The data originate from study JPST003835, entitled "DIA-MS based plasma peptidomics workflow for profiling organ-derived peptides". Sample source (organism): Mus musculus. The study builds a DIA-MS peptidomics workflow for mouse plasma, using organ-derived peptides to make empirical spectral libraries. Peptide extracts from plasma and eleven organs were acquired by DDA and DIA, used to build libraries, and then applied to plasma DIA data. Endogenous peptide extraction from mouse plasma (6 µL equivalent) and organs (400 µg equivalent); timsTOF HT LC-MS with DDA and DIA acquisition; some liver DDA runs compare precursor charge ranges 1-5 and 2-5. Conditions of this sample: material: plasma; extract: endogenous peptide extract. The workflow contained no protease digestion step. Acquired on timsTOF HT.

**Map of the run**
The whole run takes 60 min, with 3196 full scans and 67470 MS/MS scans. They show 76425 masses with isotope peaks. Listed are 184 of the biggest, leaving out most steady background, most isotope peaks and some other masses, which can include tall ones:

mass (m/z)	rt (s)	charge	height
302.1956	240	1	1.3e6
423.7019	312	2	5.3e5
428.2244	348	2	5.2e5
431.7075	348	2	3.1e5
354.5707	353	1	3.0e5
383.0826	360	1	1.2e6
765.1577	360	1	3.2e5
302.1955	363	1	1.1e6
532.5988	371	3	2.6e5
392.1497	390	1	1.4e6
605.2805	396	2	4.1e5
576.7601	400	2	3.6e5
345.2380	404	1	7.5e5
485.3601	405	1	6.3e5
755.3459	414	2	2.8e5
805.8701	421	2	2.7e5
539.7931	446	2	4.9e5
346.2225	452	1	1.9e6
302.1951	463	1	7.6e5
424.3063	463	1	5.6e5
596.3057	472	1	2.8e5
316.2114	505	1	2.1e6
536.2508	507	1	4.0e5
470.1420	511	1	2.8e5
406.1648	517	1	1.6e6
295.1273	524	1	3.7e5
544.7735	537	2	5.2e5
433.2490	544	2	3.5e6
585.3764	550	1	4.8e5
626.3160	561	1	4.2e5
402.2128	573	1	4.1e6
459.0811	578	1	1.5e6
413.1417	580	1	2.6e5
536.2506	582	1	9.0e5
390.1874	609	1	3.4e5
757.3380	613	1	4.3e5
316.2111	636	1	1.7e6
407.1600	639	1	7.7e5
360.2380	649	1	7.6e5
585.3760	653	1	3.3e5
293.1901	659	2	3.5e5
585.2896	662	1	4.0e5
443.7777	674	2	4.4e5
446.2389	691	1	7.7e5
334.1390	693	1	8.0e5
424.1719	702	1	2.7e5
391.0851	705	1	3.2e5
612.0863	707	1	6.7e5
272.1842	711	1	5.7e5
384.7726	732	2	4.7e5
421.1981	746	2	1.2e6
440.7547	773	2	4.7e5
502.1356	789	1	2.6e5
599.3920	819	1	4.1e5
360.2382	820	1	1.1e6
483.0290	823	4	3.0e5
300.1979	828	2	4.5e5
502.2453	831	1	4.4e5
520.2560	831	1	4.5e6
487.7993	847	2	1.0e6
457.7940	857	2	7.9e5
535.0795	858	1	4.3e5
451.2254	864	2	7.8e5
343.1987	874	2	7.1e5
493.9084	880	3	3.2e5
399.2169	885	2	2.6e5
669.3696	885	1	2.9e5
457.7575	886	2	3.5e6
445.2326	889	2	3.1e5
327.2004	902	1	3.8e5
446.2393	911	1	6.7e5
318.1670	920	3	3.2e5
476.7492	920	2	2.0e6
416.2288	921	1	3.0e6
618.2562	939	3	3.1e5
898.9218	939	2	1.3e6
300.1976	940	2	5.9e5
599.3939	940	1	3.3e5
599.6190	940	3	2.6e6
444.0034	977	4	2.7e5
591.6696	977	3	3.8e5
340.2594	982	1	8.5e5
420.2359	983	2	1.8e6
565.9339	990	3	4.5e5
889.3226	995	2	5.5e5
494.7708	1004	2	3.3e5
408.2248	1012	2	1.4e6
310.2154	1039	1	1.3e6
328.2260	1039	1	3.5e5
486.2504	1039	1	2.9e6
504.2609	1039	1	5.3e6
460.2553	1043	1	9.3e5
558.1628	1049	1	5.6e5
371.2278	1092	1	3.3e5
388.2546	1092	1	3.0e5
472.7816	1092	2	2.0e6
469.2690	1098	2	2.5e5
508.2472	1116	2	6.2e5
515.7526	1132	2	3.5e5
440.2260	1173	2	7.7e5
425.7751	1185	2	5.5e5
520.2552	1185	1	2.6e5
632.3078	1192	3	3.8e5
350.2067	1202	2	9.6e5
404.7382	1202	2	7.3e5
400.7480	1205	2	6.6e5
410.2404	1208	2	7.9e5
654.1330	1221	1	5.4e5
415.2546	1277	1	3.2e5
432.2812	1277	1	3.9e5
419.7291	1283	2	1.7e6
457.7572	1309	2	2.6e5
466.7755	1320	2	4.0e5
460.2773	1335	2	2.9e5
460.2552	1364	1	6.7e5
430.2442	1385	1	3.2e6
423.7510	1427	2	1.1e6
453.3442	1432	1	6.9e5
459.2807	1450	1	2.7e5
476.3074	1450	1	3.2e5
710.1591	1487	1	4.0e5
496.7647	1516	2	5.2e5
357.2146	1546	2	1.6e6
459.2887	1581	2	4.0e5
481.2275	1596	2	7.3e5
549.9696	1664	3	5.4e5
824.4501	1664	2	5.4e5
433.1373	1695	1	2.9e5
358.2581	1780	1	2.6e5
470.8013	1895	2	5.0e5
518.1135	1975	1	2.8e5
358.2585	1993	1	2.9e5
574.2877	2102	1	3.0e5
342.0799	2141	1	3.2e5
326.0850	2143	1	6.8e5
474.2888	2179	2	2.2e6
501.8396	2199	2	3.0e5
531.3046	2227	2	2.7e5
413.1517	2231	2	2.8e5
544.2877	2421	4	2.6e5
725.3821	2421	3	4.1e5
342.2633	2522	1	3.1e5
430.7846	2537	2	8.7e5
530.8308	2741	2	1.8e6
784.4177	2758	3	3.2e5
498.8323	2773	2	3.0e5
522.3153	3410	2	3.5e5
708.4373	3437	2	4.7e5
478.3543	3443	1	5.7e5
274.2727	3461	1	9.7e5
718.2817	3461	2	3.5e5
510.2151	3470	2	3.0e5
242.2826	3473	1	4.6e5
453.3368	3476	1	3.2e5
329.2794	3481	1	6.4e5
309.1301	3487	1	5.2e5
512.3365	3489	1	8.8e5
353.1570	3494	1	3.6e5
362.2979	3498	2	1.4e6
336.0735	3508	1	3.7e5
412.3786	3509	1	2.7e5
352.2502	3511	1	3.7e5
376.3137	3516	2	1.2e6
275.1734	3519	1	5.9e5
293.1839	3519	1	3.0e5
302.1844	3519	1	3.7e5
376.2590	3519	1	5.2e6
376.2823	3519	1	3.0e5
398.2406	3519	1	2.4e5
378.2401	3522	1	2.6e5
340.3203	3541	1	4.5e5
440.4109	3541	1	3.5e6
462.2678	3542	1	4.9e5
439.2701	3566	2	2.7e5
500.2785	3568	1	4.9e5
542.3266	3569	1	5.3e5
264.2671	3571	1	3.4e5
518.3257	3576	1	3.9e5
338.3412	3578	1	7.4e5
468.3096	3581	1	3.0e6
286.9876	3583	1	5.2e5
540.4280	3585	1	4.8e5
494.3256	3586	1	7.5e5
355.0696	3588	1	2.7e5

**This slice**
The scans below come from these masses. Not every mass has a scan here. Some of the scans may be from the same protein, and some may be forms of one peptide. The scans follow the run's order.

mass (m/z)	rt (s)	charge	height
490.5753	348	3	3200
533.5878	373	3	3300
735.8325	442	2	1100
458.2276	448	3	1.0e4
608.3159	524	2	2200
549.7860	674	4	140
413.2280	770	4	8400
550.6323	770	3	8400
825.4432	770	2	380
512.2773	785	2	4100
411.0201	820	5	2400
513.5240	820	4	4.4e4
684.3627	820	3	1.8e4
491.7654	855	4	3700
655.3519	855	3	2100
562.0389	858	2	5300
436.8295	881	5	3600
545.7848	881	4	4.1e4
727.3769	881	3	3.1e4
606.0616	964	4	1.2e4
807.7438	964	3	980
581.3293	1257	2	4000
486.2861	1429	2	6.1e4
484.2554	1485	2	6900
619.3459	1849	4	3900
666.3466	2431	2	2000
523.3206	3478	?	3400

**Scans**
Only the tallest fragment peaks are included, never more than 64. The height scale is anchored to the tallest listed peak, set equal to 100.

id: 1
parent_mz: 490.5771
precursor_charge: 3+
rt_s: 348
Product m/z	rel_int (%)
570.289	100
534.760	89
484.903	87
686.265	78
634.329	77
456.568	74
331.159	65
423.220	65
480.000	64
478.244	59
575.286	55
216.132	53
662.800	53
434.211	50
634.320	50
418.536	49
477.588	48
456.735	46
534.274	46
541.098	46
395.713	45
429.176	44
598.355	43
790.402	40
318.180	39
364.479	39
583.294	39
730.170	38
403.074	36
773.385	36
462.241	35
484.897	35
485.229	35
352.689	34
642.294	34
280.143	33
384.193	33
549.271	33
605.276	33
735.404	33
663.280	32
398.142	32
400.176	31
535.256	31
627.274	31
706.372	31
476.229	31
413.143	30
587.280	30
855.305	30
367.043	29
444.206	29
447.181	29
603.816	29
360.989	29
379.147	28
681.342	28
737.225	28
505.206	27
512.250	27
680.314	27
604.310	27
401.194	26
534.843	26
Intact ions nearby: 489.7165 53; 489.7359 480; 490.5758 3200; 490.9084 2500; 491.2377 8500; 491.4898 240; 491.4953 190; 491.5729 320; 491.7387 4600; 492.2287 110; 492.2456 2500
Shortlist:
1. SDKAFMSKQEGNK (99%)
From: Osteocalcin (Bglap, P86546) (or a close relative)
Annotated peaks: 318.18: y3 | 575.29: y5 | 790.40: y7 | 395.71: y7 2+ | 534.76: y9 2+ | 570.29: y10 2+ | 634.33: y11 2+ | 423.22: y11 3+ | 331.16: b3 | 549.27: b5 | 680.31: b6 | 512.25: b9 2+ | 605.28: b11 2+ | 773.39: y7-NH3 | 384.19: b4-H2O | 663.28: b6-NH3 | 484.90: prec-NH3 3+ | 429.18: internal QEGN | 462.24: internal DKAF | 485.23: prec-NH3 3+ iso1

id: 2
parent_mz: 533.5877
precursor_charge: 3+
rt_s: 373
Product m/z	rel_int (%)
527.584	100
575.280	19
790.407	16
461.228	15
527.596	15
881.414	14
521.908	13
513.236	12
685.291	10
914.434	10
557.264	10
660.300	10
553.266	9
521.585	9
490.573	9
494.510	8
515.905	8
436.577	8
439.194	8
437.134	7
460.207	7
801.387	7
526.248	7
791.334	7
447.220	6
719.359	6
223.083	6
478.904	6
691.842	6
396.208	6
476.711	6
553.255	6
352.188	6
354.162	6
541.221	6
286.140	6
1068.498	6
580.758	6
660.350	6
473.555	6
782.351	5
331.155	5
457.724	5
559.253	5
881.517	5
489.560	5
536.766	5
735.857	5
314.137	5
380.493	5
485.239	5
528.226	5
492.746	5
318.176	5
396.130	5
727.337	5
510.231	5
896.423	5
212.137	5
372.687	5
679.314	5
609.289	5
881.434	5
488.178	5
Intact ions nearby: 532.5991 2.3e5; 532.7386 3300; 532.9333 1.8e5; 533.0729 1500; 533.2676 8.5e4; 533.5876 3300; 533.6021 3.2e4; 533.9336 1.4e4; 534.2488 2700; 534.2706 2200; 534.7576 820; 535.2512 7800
Compared with scan 1, this peptide measures about 129.03 Da heavier. Shared peaks include scan 1's y3, y5 and y7.
Shortlist:
1. ESDKAFMSKQEGNK (99%)
From: Osteocalcin (Bglap, P86546) (or a close relative)
Annotated peaks: 318.18: y3 | 447.22: y4 | 575.28: y5 | 352.19: y6 2+ | 790.41: y7 | 461.23: y8 2+ | 691.84: y12 2+ | 490.57: y13 3+ | 460.21: b4 | 557.26: y5-H2O | 526.25: y9-NH3 2+ | 513.24: b5-H2O | 660.30: b6-H2O | 791.33: b7-H2O | 527.58: prec-H2O 3+

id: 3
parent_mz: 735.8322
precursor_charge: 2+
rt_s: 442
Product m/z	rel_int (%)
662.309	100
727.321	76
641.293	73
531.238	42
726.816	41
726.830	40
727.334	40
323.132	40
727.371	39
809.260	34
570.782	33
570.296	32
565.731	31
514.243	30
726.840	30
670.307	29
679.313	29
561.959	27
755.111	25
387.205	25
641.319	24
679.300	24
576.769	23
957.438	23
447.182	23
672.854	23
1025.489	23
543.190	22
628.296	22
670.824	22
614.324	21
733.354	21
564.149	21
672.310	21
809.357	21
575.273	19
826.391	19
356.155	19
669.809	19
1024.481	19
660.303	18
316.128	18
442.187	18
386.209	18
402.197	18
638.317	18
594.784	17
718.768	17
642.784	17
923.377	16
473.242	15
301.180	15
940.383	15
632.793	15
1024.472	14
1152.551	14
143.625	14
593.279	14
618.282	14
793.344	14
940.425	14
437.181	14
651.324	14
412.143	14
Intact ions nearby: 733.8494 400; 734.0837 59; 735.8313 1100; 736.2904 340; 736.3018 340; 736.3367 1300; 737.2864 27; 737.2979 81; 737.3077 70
Shortlist:
1. ESDKAFMSKQEGN (99%)
From: Osteocalcin (Bglap, P86546) (or a close relative)
Annotated peaks: 447.18: y4 | 575.27: y5 | 662.31: y6 | 793.34: y7 | 940.43: y8 | 531.24: b5 | 809.36: b7 | 1024.48: b9 | 1152.55: b10 | 576.77: b10 2+ | 641.29: b11 2+ | 669.81: b12 2+ | 923.38: y8-NH3 | 442.19: b4-H2O | 660.30: b6-H2O | 726.83: prec-H2O 2+ | 727.32: prec-NH3 2+ | 402.20: internal SDKA | 670.31: b12 2+ iso1 | 727.33: prec-H2O 2+ iso1 | 1025.49: b9 iso1

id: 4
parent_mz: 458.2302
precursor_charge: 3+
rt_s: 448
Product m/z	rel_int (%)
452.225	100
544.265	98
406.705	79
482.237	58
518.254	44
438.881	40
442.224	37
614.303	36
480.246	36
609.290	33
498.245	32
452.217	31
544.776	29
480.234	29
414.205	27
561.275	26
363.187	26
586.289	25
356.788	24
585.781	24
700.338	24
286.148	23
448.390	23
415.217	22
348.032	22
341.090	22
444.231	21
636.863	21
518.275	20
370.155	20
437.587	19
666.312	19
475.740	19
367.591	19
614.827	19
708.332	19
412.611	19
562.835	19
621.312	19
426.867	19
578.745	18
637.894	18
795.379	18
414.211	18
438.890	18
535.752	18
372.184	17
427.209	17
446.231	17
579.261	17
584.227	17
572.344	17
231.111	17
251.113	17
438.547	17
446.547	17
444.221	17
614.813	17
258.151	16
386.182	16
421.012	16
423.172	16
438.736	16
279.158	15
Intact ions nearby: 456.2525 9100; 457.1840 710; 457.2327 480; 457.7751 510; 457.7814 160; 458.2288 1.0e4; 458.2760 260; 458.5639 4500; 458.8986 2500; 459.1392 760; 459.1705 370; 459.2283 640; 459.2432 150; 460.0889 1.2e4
Shortlist:
1. [Acetyl]-SRQFSSRSGYR (90%)
From: Keratin, type II cytoskeletal 1 (KRT1, P04264, Homo sapiens) (or a close relative), a common contaminant
Annotated peaks: 482.24: y4 | 363.19: y6 2+ | 406.71: y7 2+ | 480.23: y8 2+ | 544.27: y9 2+ | 415.22: y10 3+ | 286.15: b2 | 414.21: b3 | 561.28: b4 | 446.23: b7 2+ | 518.25: b9 2+ | 621.31: y5-NH3 | 708.33: y6-NH3 | 795.38: y7-NH3 | 535.75: y9-NH3 2+ | 258.15: a2 | 452.23: prec-H2O 3+

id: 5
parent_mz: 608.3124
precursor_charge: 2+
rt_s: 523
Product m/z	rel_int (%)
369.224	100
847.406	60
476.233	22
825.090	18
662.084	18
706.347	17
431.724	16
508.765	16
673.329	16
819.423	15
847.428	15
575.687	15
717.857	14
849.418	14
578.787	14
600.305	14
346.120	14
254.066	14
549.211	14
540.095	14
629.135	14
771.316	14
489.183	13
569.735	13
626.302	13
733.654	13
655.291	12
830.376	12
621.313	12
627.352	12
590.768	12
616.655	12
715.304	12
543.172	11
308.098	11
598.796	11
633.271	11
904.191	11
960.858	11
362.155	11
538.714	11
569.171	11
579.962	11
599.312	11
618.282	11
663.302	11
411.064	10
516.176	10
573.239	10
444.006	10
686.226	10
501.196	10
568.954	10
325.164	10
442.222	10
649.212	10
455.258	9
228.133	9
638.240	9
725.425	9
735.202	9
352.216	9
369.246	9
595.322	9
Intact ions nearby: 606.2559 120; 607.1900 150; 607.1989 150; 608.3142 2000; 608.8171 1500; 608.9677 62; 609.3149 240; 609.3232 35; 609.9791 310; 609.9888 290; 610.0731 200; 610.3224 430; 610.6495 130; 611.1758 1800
Shortlist:
1. [Gln->pyro-Glu]-QGRPAQPEPPR (30%)
2. anything else (70%)
From: Angiopoietin-related protein 4 (Angptl4, Q9Z1P8), if the peptide is right
Annotated peaks: 369.22: y3 | 595.32: y5 | 325.16: b3 | 621.31: b6 | 847.41: b8 | 706.35: y6-NH3 | 476.23: b5-NH3 | 830.38: b8-NH3 | 599.31: prec-H2O 2+

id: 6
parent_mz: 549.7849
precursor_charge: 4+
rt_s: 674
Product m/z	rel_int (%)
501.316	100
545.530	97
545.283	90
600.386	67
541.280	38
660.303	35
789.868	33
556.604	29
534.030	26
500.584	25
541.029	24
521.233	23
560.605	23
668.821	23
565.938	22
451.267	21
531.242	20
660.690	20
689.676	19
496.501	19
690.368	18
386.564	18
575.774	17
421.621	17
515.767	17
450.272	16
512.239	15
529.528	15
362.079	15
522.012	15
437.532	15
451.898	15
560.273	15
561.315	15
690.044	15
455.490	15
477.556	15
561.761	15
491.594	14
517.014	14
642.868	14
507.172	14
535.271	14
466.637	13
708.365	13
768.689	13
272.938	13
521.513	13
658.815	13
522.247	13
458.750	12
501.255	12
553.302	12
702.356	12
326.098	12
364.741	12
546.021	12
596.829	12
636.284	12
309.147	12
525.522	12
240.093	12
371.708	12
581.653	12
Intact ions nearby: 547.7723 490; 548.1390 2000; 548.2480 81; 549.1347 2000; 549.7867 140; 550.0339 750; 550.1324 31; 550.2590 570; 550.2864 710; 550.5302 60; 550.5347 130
Shortlist:
1. ESDKAFM[Oxidation]SKQEGNKVVNRL (90%)
From: Osteocalcin (Bglap, P86546) (or a close relative)
Annotated peaks: 501.32: y4 | 600.39: y5 | 364.74: y6 2+ | 450.27: y8 2+ | 642.87: y11 2+ | 660.69: y17 3+ | 531.24: b5 | 565.94: b15 3+ | 660.30: b6-H2O | 575.77: b10-H2O 2+ | 789.87: b14-H2O 2+ | 545.28: prec-H2O 4+ | 545.53: prec-NH3 4+

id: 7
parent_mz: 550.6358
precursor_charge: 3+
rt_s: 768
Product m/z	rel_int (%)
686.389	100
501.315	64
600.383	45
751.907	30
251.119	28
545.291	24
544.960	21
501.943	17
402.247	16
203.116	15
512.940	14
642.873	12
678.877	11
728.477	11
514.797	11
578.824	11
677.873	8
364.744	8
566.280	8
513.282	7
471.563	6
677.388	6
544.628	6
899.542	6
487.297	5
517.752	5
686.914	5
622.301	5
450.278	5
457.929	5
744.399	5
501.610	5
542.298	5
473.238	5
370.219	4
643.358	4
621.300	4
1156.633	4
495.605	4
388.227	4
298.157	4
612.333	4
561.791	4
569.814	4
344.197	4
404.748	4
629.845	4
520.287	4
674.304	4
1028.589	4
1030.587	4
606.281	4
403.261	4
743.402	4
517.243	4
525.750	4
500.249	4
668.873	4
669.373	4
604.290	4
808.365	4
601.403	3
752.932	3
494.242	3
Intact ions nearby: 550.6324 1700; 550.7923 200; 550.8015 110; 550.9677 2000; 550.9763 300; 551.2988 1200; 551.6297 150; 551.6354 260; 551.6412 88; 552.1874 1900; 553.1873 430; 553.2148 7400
Against scan 6, this peptide measures about 546.22 Da lighter. The peaks in common include scan 6's y4, y5, y6 2+, y8 2+ and y11 2+.
Shortlist:
1. FMSKQEGNKVVNRL (99%)
From: Osteocalcin (Bglap, P86546) (or a close relative)
Annotated peaks: 402.25: y3 | 501.32: y4 | 600.38: y5 | 728.48: y6 | 364.74: y6 2+ | 899.54: y8 | 450.28: y8 2+ | 1028.59: y9 | 514.80: y9 2+ | 1156.63: y10 | 578.82: y10 2+ | 642.87: y11 2+ | 686.39: y12 2+ | 457.93: y12 3+ | 751.91: y13 2+ | 501.61: y13 3+ | 494.24: b4 | 622.30: b5 | 808.37: b7 | 525.75: b9 2+ | 569.81: y10-H2O 2+ | 677.39: y12-H2O 2+ | 677.87: y12-NH3 2+ | 743.40: y13-NH3 2+ | 604.29: b5-H2O | 517.24: b9-NH3 2+ | 566.28: b10-H2O 2+ | 251.12: a2 | 544.63: prec-H2O 3+ | 544.96: prec-NH3 3+ | 370.22: internal VNR | 473.24: internal SKQE | 545.29: prec-NH3 3+ iso1

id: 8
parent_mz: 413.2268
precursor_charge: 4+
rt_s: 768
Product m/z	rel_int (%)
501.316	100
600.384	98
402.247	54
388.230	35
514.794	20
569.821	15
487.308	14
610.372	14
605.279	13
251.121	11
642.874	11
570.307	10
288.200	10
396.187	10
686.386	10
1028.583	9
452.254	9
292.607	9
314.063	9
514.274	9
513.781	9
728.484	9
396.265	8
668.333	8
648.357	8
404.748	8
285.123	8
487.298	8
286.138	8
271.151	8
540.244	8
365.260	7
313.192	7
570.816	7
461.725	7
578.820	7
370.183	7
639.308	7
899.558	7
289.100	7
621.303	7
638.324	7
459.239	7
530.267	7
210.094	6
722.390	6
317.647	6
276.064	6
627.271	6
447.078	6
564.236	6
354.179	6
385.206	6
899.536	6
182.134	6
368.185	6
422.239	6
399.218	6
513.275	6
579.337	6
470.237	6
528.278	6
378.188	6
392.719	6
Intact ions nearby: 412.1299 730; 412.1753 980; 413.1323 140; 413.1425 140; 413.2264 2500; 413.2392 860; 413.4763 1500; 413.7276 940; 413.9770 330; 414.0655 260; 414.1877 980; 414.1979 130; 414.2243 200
The same neutral mass as scan 7, at another charge and at about the same time. Shared peaks include scan 7's y5, y6, y8, y9, y9 2+, y10 2+, y11 2+ and y12 2+.
Shortlist:
1. FMSKQEGNKVVNRL (99%)
From: Osteocalcin (Bglap, P86546) (or a close relative)
Annotated peaks: 288.20: y2 | 402.25: y3 | 501.32: y4 | 600.38: y5 | 728.48: y6 | 899.54: y8 | 1028.58: y9 | 514.79: y9 2+ | 578.82: y10 2+ | 642.87: y11 2+ | 686.39: y12 2+ | 569.82: y10-H2O 2+ | 570.31: y10-NH3 2+ | 605.28: b5-NH3 | 251.12: a2 | 271.15: internal NR

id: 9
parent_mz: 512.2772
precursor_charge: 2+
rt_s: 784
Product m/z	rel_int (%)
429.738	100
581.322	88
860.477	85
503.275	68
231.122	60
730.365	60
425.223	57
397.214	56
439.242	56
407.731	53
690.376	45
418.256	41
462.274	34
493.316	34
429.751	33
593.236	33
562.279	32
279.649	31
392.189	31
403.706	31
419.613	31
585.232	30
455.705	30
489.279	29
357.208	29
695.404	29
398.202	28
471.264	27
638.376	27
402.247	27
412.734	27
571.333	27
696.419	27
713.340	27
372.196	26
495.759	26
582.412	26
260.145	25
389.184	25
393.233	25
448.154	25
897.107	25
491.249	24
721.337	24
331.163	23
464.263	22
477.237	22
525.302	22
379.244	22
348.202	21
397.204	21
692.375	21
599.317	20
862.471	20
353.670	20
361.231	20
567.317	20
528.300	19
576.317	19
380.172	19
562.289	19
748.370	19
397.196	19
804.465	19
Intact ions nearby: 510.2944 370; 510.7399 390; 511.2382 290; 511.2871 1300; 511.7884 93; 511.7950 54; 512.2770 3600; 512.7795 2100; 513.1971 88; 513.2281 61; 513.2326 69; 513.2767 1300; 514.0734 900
Shortlist:
1. YGIKHMKF (99%)
From: GPI-anchor transamidase (Pigk, Q9CXY9)
Annotated peaks: 425.22: y3 | 562.28: y4 | 690.38: y5 | 860.48: y7 | 462.27: b4 | 730.37: b6 | 429.74: b7 2+ | 581.32: b5-H2O | 713.34: b6-NH3 | 503.28: prec-H2O 2+ | 379.24: internal IKH | 397.20: internal KHM

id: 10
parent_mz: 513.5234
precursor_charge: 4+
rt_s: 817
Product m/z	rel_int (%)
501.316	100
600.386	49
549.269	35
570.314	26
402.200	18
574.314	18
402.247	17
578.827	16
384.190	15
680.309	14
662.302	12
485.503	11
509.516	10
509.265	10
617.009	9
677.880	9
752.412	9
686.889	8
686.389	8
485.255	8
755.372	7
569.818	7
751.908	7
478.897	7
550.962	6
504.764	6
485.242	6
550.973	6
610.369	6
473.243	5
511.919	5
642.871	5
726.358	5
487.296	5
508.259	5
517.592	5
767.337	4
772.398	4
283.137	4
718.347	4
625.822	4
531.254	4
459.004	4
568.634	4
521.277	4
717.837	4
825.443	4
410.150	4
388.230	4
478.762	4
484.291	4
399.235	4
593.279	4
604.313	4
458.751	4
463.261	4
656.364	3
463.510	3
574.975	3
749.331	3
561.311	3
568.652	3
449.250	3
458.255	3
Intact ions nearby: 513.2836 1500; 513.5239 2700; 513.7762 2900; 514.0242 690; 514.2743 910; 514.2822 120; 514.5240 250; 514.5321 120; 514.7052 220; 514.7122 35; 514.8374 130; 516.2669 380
Relative to scan 7, the neutral mass is about 401.18 Da heavier. The peaks in common include scan 7's y3, y4, y5, y10 2+, y11 2+, y12 2+ and y13 2+.
Shortlist:
1. SDKAFMSKQEGNKVVNRL (99%)
From: Osteocalcin (Bglap, P86546) (or a close relative)
Annotated peaks: 402.25: y3 | 501.32: y4 | 600.39: y5 | 578.83: y10 2+ | 642.87: y11 2+ | 686.39: y12 2+ | 751.91: y13 2+ | 825.44: y14 2+ | 574.31: y15 3+ | 617.01: y16 3+ | 402.20: b4 | 549.27: b5 | 680.31: b6 | 767.34: b7 | 662.30: b12 2+ | 726.36: b13 2+ | 517.59: b14 3+ | 484.29: y4-NH3 | 569.82: y10-H2O 2+ | 570.31: y10-NH3 2+ | 677.88: y12-NH3 2+ | 384.19: b4-H2O | 531.25: b5-H2O | 749.33: b7-H2O | 717.84: b13-NH3 2+ | 509.27: prec-NH3 4+ | 399.24: internal GNKV | 509.52: prec-NH3 4+ iso1 | 686.89: y12 2+ iso1 | 752.41: y13 2+ iso1

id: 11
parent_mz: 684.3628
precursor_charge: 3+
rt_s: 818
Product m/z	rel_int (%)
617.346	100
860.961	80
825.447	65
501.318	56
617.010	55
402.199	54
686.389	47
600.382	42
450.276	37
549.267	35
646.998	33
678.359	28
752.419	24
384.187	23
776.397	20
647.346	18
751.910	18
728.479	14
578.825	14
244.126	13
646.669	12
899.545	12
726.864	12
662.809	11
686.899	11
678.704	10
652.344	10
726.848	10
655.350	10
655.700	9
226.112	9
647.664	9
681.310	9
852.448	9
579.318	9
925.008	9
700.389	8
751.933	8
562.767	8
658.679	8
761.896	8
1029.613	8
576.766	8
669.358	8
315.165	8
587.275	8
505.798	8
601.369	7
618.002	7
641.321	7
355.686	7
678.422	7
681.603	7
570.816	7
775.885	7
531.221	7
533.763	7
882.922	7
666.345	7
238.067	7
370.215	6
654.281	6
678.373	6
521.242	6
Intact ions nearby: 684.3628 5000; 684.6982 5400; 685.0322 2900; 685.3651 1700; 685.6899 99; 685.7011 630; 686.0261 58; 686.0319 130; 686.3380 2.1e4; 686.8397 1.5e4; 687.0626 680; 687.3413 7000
The same neutral mass as scan 10, in a different charge state and at about the same time. The peaks in common include scan 10's b5, y4, y5, y10 2+, y12 2+, y13 2+, y14 2+ and y16 3+.
Shortlist:
1. SDKAFMSKQEGNKVVNRL (99%)
From: Osteocalcin (Bglap, P86546) (or a close relative)
Annotated peaks: 501.32: y4 | 600.38: y5 | 728.48: y6 | 899.55: y8 | 450.28: y8 2+ | 578.83: y10 2+ | 686.39: y12 2+ | 751.91: y13 2+ | 825.45: y14 2+ | 860.96: y15 2+ | 925.01: y16 2+ | 617.01: y16 3+ | 655.35: y17 3+ | 402.20: b4 | 549.27: b5 | 576.77: b10 2+ | 775.89: b14 2+ | 505.80: y9-H2O 2+ | 852.45: y15-NH3 2+ | 384.19: b4-H2O | 678.36: prec-H2O 3+ | 315.17: internal DKA | 617.35: y16 3+ iso1

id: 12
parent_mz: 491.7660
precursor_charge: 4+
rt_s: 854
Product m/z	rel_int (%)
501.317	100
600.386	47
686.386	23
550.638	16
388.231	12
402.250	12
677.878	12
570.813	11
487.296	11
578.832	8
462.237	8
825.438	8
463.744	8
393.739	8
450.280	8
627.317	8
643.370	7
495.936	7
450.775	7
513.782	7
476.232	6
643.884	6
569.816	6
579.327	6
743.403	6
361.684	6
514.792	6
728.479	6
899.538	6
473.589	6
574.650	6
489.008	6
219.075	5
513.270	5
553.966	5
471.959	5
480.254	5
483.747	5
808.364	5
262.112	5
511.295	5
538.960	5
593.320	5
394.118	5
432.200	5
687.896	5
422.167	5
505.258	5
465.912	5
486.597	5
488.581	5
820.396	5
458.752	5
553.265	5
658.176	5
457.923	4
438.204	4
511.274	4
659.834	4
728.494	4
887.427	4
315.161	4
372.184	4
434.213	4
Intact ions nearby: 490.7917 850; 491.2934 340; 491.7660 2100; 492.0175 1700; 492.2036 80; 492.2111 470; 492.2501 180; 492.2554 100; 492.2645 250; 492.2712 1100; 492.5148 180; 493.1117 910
Against scan 10, this peptide measures about 87.03 Da lighter. The peaks in common include scan 10's y3, y4, y5, y10 2+, y12 2+ and y14 2+. Shifted by that mass, divided by the ion's charge: scan 10's b4 to 315.16 (b3 here), b5 to 462.24 (b4 here), b14 3+ to 488.58 (b13 3+ here).
Shortlist:
1. DKAFMSKQEGNKVVNRL (99%)
From: Osteocalcin (Bglap, P86546) (or a close relative)
Annotated peaks: 402.25: y3 | 501.32: y4 | 600.39: y5 | 728.48: y6 | 899.54: y8 | 450.28: y8 2+ | 514.79: y9 2+ | 578.83: y10 2+ | 686.39: y12 2+ | 457.92: y12 3+ | 825.44: y14 2+ | 550.64: y14 3+ | 315.16: b3 | 462.24: b4 | 488.58: b13 3+ | 569.82: y10-H2O 2+ | 677.88: y12-NH3 2+ | 743.40: y13-NH3 2+

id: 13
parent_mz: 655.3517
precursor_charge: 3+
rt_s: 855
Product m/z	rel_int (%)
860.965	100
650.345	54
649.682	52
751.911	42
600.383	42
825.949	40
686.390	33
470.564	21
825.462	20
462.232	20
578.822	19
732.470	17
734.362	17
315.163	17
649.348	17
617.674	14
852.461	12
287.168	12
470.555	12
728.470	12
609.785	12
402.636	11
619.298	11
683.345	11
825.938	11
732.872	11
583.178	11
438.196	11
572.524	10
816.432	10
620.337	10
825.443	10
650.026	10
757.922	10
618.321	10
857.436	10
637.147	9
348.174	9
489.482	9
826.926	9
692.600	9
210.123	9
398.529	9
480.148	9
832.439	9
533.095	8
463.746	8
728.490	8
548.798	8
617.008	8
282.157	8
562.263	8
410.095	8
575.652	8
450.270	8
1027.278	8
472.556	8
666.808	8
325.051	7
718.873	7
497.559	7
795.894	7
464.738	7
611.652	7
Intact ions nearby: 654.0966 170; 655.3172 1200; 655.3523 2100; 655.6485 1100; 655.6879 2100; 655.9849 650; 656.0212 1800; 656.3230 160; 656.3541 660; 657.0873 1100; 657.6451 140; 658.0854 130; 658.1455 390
Same neutral mass as scan 12, at another charge and at about the same time. Shared peaks include that scan's b3, b4, y5, y6, y8 2+, y10 2+, y12 2+ and y14 2+.
Shortlist:
1. DKAFMSKQEGNKVVNRL (99%)
From: Osteocalcin (Bglap, P86546) (or a close relative)
Annotated peaks: 600.38: y5 | 728.47: y6 | 450.27: y8 2+ | 578.82: y10 2+ | 686.39: y12 2+ | 751.91: y13 2+ | 825.44: y14 2+ | 860.97: y15 2+ | 617.01: y16 3+ | 315.16: b3 | 462.23: b4 | 816.43: y14-H2O 2+ | 852.46: y15-NH3 2+ | 609.79: b11-H2O 2+ | 287.17: a3 | 649.35: prec-H2O 3+ | 649.68: prec-NH3 3+ | 825.94: y14 2+ iso1

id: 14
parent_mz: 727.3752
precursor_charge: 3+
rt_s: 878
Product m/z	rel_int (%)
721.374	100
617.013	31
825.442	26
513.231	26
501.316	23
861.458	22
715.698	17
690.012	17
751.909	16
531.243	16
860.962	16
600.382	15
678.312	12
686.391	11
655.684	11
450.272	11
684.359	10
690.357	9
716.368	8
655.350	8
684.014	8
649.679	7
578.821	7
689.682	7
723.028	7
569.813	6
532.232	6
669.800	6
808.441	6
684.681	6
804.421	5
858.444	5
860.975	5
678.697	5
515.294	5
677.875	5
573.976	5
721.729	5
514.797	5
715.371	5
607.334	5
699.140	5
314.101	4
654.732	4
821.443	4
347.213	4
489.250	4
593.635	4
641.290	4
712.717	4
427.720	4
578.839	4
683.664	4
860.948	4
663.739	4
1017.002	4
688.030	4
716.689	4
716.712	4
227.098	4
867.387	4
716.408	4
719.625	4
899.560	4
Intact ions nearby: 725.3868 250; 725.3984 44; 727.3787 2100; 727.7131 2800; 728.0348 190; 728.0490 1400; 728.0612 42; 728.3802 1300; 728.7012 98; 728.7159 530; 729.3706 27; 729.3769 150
Relative to scan 6, the neutral mass is about 16.01 Da lighter. Recurring here: scan 6's b5, y4, y5 and y8 2+. Moved by the same mass, divided by the ion's charge: that scan's y17 3+ to 655.35.
Shortlist:
1. ESDKAFMSKQEGNKVVNRL (99%)
From: Osteocalcin (Bglap, P86546) (or a close relative)
Annotated peaks: 501.32: y4 | 600.38: y5 | 899.56: y8 | 450.27: y8 2+ | 514.80: y9 2+ | 578.82: y10 2+ | 686.39: y12 2+ | 751.91: y13 2+ | 825.44: y14 2+ | 860.96: y15 2+ | 617.01: y16 3+ | 655.35: y17 3+ | 684.36: y18 3+ | 531.24: b5 | 678.31: b6 | 641.29: b11 2+ | 669.80: b12 2+ | 569.81: y10-H2O 2+ | 677.88: y12-NH3 2+ | 314.10: b3-H2O | 513.23: b5-H2O | 721.37: prec-H2O 3+ | 515.29: y9 2+ iso1 | 655.68: y17 3+ iso1 | 861.46: y15 2+ iso1

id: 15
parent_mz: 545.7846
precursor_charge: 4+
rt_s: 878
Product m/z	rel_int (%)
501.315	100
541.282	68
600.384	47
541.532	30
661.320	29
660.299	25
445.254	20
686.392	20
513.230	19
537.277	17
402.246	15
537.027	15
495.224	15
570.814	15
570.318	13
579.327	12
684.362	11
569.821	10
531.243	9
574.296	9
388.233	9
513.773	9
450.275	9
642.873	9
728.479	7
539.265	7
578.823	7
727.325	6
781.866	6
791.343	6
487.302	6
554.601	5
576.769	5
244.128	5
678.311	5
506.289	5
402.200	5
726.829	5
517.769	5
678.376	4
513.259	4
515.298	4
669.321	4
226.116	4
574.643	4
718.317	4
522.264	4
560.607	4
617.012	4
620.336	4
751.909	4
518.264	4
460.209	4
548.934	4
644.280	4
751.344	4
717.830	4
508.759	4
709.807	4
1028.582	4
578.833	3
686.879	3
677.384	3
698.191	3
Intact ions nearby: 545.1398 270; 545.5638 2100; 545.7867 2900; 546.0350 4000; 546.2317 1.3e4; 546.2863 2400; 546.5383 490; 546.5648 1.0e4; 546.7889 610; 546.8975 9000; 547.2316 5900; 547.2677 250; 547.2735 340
The same neutral mass as scan 14, at another charge and at about the same time. Shared peaks include scan 14's y4, y5, y8 2+, y10 2+, y12 2+, y13 2+, y16 3+ and y18 3+.
Shortlist:
1. ESDKAFMSKQEGNKVVNRL (99%)
From: Osteocalcin (Bglap, P86546) (or a close relative)
Annotated peaks: 402.25: y3 | 501.32: y4 | 600.38: y5 | 728.48: y6 | 450.28: y8 2+ | 1028.58: y9 | 578.82: y10 2+ | 642.87: y11 2+ | 686.39: y12 2+ | 751.91: y13 2+ | 617.01: y16 3+ | 684.36: y18 3+ | 460.21: b4 | 531.24: b5 | 678.31: b6 | 576.77: b10 2+ | 726.83: b13 2+ | 560.61: b15 3+ | 506.29: y9-NH3 2+ | 569.82: y10-H2O 2+ | 570.32: y10-NH3 2+ | 677.38: y12-H2O 2+ | 513.23: b5-H2O | 660.30: b6-H2O | 791.34: b7-H2O | 718.32: b13-NH3 2+ | 781.87: b14-H2O 2+ | 541.28: prec-H2O 4+ | 541.53: prec-NH3 4+ | 244.13: internal DK | 402.20: internal SDKA | 570.81: y10-NH3 2+ iso1 | 727.33: b13 2+ iso1

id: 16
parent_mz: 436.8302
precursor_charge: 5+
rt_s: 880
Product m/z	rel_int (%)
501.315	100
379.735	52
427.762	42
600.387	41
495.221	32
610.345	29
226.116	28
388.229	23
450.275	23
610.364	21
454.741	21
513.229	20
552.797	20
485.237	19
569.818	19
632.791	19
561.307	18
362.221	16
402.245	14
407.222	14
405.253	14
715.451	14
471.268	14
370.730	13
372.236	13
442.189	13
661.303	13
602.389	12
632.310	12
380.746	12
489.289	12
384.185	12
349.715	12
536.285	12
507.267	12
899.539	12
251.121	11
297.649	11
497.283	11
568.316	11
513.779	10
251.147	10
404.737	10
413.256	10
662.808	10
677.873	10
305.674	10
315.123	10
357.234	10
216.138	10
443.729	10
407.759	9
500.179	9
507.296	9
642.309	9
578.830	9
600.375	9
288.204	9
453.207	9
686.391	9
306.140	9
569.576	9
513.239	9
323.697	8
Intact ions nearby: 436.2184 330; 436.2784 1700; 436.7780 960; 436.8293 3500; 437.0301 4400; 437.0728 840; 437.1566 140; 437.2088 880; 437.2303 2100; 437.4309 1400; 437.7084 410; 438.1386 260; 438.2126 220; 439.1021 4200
The same neutral mass as scan 15, at another charge and at about the same time. The peaks in common include scan 15's y3, y4, y5, y8 2+, y10 2+ and y12 2+.
Shortlist:
1. ESDKAFMSKQEGNKVVNRL (90%)
From: Osteocalcin (Bglap, P86546) (or a close relative)
Annotated peaks: 288.20: y2 | 402.25: y3 | 501.32: y4 | 600.39: y5 | 899.54: y8 | 450.28: y8 2+ | 578.83: y10 2+ | 686.39: y12 2+ | 413.26: y7-NH3 2+ | 569.82: y10-H2O 2+ | 677.87: y12-NH3 2+ | 442.19: b4-H2O | 513.23: b5-H2O | 632.79: b11-NH3 2+ | 661.30: b12-NH3 2+

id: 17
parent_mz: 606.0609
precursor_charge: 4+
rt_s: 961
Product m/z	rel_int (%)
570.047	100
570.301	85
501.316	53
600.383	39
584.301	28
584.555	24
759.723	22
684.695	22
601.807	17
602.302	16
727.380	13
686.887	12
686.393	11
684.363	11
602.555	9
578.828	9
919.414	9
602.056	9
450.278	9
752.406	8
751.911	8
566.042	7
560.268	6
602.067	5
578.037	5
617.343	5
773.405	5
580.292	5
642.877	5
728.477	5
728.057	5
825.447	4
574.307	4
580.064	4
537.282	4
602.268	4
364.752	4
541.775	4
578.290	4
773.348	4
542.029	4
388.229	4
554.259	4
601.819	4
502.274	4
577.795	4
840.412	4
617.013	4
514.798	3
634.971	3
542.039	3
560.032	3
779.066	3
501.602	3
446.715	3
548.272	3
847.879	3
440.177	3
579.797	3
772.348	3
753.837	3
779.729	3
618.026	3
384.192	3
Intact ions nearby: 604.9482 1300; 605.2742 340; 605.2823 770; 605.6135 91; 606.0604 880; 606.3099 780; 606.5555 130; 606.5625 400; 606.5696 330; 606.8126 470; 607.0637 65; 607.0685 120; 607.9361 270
Compared with scan 16, the neutral mass is about 241.10 Da heavier. The peaks in common include that scan's y4, y5, y8 2+, y10 2+ and y12 2+.
Shortlist:
1. SGPESDKAFMSKQEGNKVVNRL (99%)
From: Osteocalcin (Bglap, P86546) (or a close relative)
Annotated peaks: 501.32: y4 | 600.38: y5 | 728.48: y6 | 450.28: y8 2+ | 514.80: y9 2+ | 578.83: y10 2+ | 642.88: y11 2+ | 686.39: y12 2+ | 751.91: y13 2+ | 501.60: y13 3+ | 825.45: y14 2+ | 574.31: y15 3+ | 617.01: y16 3+ | 684.36: y18 3+ | 727.38: y19 3+ | 759.72: y20 3+ | 570.05: y20 4+ | 584.30: y21 4+ | 772.35: b8 | 919.41: b9 | 440.18: b5-H2O | 601.81: prec-NH3 4+ | 570.30: y20 4+ iso1 | 584.56: y21 4+ iso1 | 602.06: prec-NH3 4+ iso1 | 602.30: prec-NH3 4+ iso2 | 602.56: prec-NH3 4+ iso3 | 617.34: y16 3+ iso1 | 684.70: y18 3+ iso1 | 752.41: y13 2+ iso1

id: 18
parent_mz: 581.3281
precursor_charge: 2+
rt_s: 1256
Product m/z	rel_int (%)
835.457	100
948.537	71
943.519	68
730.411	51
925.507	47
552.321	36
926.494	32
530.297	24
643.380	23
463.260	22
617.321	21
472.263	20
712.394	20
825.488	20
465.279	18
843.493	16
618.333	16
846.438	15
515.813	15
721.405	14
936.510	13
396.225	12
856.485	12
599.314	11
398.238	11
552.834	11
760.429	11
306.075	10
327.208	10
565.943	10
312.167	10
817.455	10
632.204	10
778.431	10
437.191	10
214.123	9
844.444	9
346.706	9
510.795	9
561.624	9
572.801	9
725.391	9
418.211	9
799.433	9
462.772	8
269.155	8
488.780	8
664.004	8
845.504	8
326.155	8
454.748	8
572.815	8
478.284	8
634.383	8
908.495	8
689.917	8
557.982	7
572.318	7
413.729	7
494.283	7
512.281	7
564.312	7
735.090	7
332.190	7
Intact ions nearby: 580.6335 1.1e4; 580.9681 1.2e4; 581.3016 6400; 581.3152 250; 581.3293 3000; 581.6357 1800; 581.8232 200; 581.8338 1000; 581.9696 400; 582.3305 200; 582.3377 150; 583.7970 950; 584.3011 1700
Shortlist:
1. VNLGGSKSISIS (99%)
From: Keratin, type II cytoskeletal 1 (KRT1, P04264, Homo sapiens) (or a close relative), a common contaminant
Annotated peaks: 634.38: y6 | 721.41: y7 | 778.43: y8 | 835.46: y9 | 948.54: y10 | 214.12: b2 | 327.21: b3 | 856.49: b9 | 943.52: b10 | 472.26: b10 2+ | 760.43: y8-H2O | 817.46: y9-H2O | 725.39: b8-H2O | 925.51: b10-H2O | 926.49: b10-NH3 | 463.26: b10-H2O 2+ | 572.32: prec-H2O 2+ | 572.82: prec-NH3 2+

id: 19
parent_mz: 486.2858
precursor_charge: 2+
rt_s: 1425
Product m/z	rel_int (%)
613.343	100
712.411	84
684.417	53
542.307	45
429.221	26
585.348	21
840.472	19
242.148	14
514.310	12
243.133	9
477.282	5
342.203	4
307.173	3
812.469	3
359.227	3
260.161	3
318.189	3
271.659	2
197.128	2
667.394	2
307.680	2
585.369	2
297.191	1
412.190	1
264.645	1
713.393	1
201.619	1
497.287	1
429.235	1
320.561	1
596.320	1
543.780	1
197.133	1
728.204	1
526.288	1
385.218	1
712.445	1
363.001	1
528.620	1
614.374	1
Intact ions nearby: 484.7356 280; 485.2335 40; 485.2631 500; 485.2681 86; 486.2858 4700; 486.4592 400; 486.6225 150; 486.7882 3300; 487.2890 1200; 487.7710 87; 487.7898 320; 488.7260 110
Shortlist:
1. RGSQLAVQL (98%)
From: Angiopoietin-related protein 4 (Angptl4, Q9Z1P8)
Annotated peaks: 260.16: y2 | 359.23: y3 | 429.22: b4 | 542.31: b5 | 271.66: b5 2+ | 613.34: b6 | 307.17: b6 2+ | 712.41: b7 | 840.47: b8 | 242.15: y2-H2O | 243.13: y2-NH3 | 342.20: y3-NH3 | 412.19: b4-NH3 | 596.32: b6-NH3 | 514.31: a5 | 585.35: a6 | 684.42: a7 | 812.47: a8 | 477.28: prec-H2O 2+

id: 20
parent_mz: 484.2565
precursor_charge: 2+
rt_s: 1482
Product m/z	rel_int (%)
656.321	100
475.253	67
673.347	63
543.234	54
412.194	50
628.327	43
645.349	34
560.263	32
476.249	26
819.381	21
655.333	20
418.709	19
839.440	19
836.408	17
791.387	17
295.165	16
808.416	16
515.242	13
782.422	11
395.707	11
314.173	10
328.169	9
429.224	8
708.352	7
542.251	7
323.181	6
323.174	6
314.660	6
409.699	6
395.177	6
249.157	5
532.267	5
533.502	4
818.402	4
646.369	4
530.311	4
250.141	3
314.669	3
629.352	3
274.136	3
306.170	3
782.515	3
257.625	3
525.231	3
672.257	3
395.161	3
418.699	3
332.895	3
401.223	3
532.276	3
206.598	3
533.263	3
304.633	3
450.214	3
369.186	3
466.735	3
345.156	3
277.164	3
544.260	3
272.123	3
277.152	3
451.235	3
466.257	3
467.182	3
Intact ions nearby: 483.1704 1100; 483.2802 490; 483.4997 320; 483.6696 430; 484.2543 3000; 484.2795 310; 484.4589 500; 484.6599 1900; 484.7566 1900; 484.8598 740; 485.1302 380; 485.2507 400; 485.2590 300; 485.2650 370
Shortlist:
1. QGSRMIYL (99%)
From: MKIAA0218 protein (Tatdn2, Q571H2)
Annotated peaks: 295.17: y2 | 782.42: y6 | 839.44: y7 | 429.22: b4 | 560.26: b5 | 673.35: b6 | 836.41: b7 | 418.71: b7 2+ | 412.19: b4-NH3 | 206.60: b4-NH3 2+ | 542.25: b5-H2O | 543.23: b5-NH3 | 272.12: b5-NH3 2+ | 655.33: b6-H2O | 656.32: b6-NH3 | 328.17: b6-H2O 2+ | 818.40: b7-H2O | 819.38: b7-NH3 | 409.70: b7-H2O 2+ | 532.27: a5 | 645.35: a6 | 808.42: a7 | 475.25: prec-H2O 2+

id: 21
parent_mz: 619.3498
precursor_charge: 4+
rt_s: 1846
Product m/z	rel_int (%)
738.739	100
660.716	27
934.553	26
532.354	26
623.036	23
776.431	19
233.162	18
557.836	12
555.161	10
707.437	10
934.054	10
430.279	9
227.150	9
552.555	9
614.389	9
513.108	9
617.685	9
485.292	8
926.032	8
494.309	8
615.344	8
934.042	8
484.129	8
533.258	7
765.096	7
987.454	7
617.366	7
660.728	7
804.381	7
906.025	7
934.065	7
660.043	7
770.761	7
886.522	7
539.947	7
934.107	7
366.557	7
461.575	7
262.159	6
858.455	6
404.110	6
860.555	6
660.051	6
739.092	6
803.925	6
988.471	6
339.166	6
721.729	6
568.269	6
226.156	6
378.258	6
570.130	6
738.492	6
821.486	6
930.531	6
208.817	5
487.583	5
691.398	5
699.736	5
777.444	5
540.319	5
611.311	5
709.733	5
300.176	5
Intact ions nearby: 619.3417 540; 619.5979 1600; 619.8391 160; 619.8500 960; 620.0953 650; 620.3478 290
Shortlist:
1. FISMEPKVEWIQQQVVKKRT (90%)
From: Proprotein convertase subtilisin/kexin type 5 (Pcsk5, Q04592)
Annotated peaks: 532.35: y4 | 557.84: y9 2+ | 614.39: y10 2+ | 821.49: y13 2+ | 934.05: y15 2+ | 623.04: y15 3+ | 709.73: y17 3+ | 738.74: y18 3+ | 776.43: y19 3+ | 485.29: y8-NH3 2+ | 233.16: a2

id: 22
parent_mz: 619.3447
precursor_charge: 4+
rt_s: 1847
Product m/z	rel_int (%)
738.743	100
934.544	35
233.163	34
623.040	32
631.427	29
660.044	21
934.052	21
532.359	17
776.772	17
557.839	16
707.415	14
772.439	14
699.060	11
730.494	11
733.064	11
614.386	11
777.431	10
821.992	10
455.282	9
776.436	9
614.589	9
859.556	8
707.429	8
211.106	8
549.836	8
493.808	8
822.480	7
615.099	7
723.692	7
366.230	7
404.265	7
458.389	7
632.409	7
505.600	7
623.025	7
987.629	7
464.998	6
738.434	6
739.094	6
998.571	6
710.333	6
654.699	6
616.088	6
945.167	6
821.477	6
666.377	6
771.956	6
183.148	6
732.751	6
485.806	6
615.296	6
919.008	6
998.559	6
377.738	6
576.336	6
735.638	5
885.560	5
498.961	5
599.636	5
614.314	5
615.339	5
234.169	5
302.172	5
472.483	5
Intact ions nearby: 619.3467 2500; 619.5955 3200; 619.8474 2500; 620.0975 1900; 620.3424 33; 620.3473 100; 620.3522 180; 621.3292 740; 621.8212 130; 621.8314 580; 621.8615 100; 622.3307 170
Same precursor as scan 21 and at about the same time. Recurring here: scan 21's y4, y9 2+, y10 2+, y13 2+, y15 2+, y15 3+, y18 3+ and y19 3+.
Shortlist:
1. FISMEPKVEWIQQQVVKKRT (99%)
From: Proprotein convertase subtilisin/kexin type 5 (Pcsk5, Q04592)
Annotated peaks: 404.27: y3 | 532.36: y4 | 631.43: y5 | 730.49: y6 | 493.81: y8 2+ | 557.84: y9 2+ | 614.39: y10 2+ | 707.42: y11 2+ | 821.48: y13 2+ | 934.05: y15 2+ | 623.04: y15 3+ | 998.57: y16 2+ | 738.74: y18 3+ | 776.44: y19 3+ | 233.16: a2 | 615.10: prec-NH3 4+ | 234.17: a2 iso1 | 776.77: y19 3+ iso1

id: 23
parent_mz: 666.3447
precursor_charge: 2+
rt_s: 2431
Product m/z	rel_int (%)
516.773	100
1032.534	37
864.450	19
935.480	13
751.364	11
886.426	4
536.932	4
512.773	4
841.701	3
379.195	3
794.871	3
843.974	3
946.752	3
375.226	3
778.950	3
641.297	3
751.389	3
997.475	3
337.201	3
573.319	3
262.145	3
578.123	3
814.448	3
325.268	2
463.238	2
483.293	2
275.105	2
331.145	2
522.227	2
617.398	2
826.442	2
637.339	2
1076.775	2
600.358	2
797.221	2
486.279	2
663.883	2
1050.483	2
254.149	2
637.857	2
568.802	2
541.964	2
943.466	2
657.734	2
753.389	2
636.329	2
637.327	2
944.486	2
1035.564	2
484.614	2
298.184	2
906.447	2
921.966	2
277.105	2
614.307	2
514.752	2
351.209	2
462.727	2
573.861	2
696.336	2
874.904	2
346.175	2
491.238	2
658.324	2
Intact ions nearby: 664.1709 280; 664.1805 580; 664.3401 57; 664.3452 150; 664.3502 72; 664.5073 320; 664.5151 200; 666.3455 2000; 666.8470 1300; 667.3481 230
Shortlist:
1. EGIPALDNFLDK (99%)
From: Elongation factor 2 (Eef2, P58252)
Annotated peaks: 262.15: y2 | 375.23: y3 | 636.33: y5 | 751.36: y6 | 864.45: y7 | 935.48: y8 | 1032.53: y9 | 516.77: y9 2+ | 573.32: y10 2+ | 379.20: b4-H2O | 658.32: internal PALDNF

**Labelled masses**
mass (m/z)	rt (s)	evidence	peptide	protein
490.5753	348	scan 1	SDKAFMSKQEGNK	Bglap (or a close relative)
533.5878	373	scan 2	ESDKAFMSKQEGNK	Bglap (or a close relative)
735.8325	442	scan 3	ESDKAFMSKQEGN	Bglap (or a close relative)
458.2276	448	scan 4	[Acetyl]-SRQFSSRSGYR	KRT1 of Homo sapiens (or a close relative), a contaminant
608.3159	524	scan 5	[Gln->pyro-Glu]-QGRPAQPEPPR (only a guess)	Angptl4, if the peptide is right
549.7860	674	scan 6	ESDKAFM[Oxidation]SKQEGNKVVNRL	Bglap (or a close relative)
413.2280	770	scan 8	FMSKQEGNKVVNRL	Bglap (or a close relative)
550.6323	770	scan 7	FMSKQEGNKVVNRL	Bglap (or a close relative)
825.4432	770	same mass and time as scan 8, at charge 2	FMSKQEGNKVVNRL	Bglap (or a close relative)
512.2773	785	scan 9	YGIKHMKF	Pigk
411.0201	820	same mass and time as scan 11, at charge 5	SDKAFMSKQEGNKVVNRL	Bglap (or a close relative)
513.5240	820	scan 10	SDKAFMSKQEGNKVVNRL	Bglap (or a close relative)
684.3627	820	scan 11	SDKAFMSKQEGNKVVNRL	Bglap (or a close relative)
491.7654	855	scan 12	DKAFMSKQEGNKVVNRL	Bglap (or a close relative)
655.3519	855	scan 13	DKAFMSKQEGNKVVNRL	Bglap (or a close relative)
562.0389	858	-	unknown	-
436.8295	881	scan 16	ESDKAFMSKQEGNKVVNRL	Bglap (or a close relative)
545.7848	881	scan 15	ESDKAFMSKQEGNKVVNRL	Bglap (or a close relative)
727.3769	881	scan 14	ESDKAFMSKQEGNKVVNRL	Bglap (or a close relative)
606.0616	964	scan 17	SGPESDKAFMSKQEGNKVVNRL	Bglap (or a close relative)
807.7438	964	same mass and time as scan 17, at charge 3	SGPESDKAFMSKQEGNKVVNRL	Bglap (or a close relative)
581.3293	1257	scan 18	VNLGGSKSISIS	KRT1 of Homo sapiens (or a close relative), a contaminant
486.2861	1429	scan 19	RGSQLAVQL	Angptl4
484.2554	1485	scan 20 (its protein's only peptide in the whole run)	QGSRMIYL	Tatdn2 (rests on one peptide)
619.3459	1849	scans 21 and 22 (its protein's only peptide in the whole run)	FISMEPKVEWIQQQVVKKRT	Pcsk5 (rests on one peptide)
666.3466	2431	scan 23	EGIPALDNFLDK	Eef2
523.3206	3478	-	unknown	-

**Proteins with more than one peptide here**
- Scans 1, 2, 3, 6, 7, 8, 10, 11, 12, 13, 14, 15, 16 and 17: 8 peptides of Osteocalcin (Bglap, P86546). These scans cover residues 26-47 of its 95 residues. Each could also come from a close relative.
- Scans 4 and 18: 2 peptides of Keratin, type II cytoskeletal 1 (KRT1, P04264, Homo sapiens), a common contaminant. These scans cover residues 2-12 and 68-79 of its 644 residues.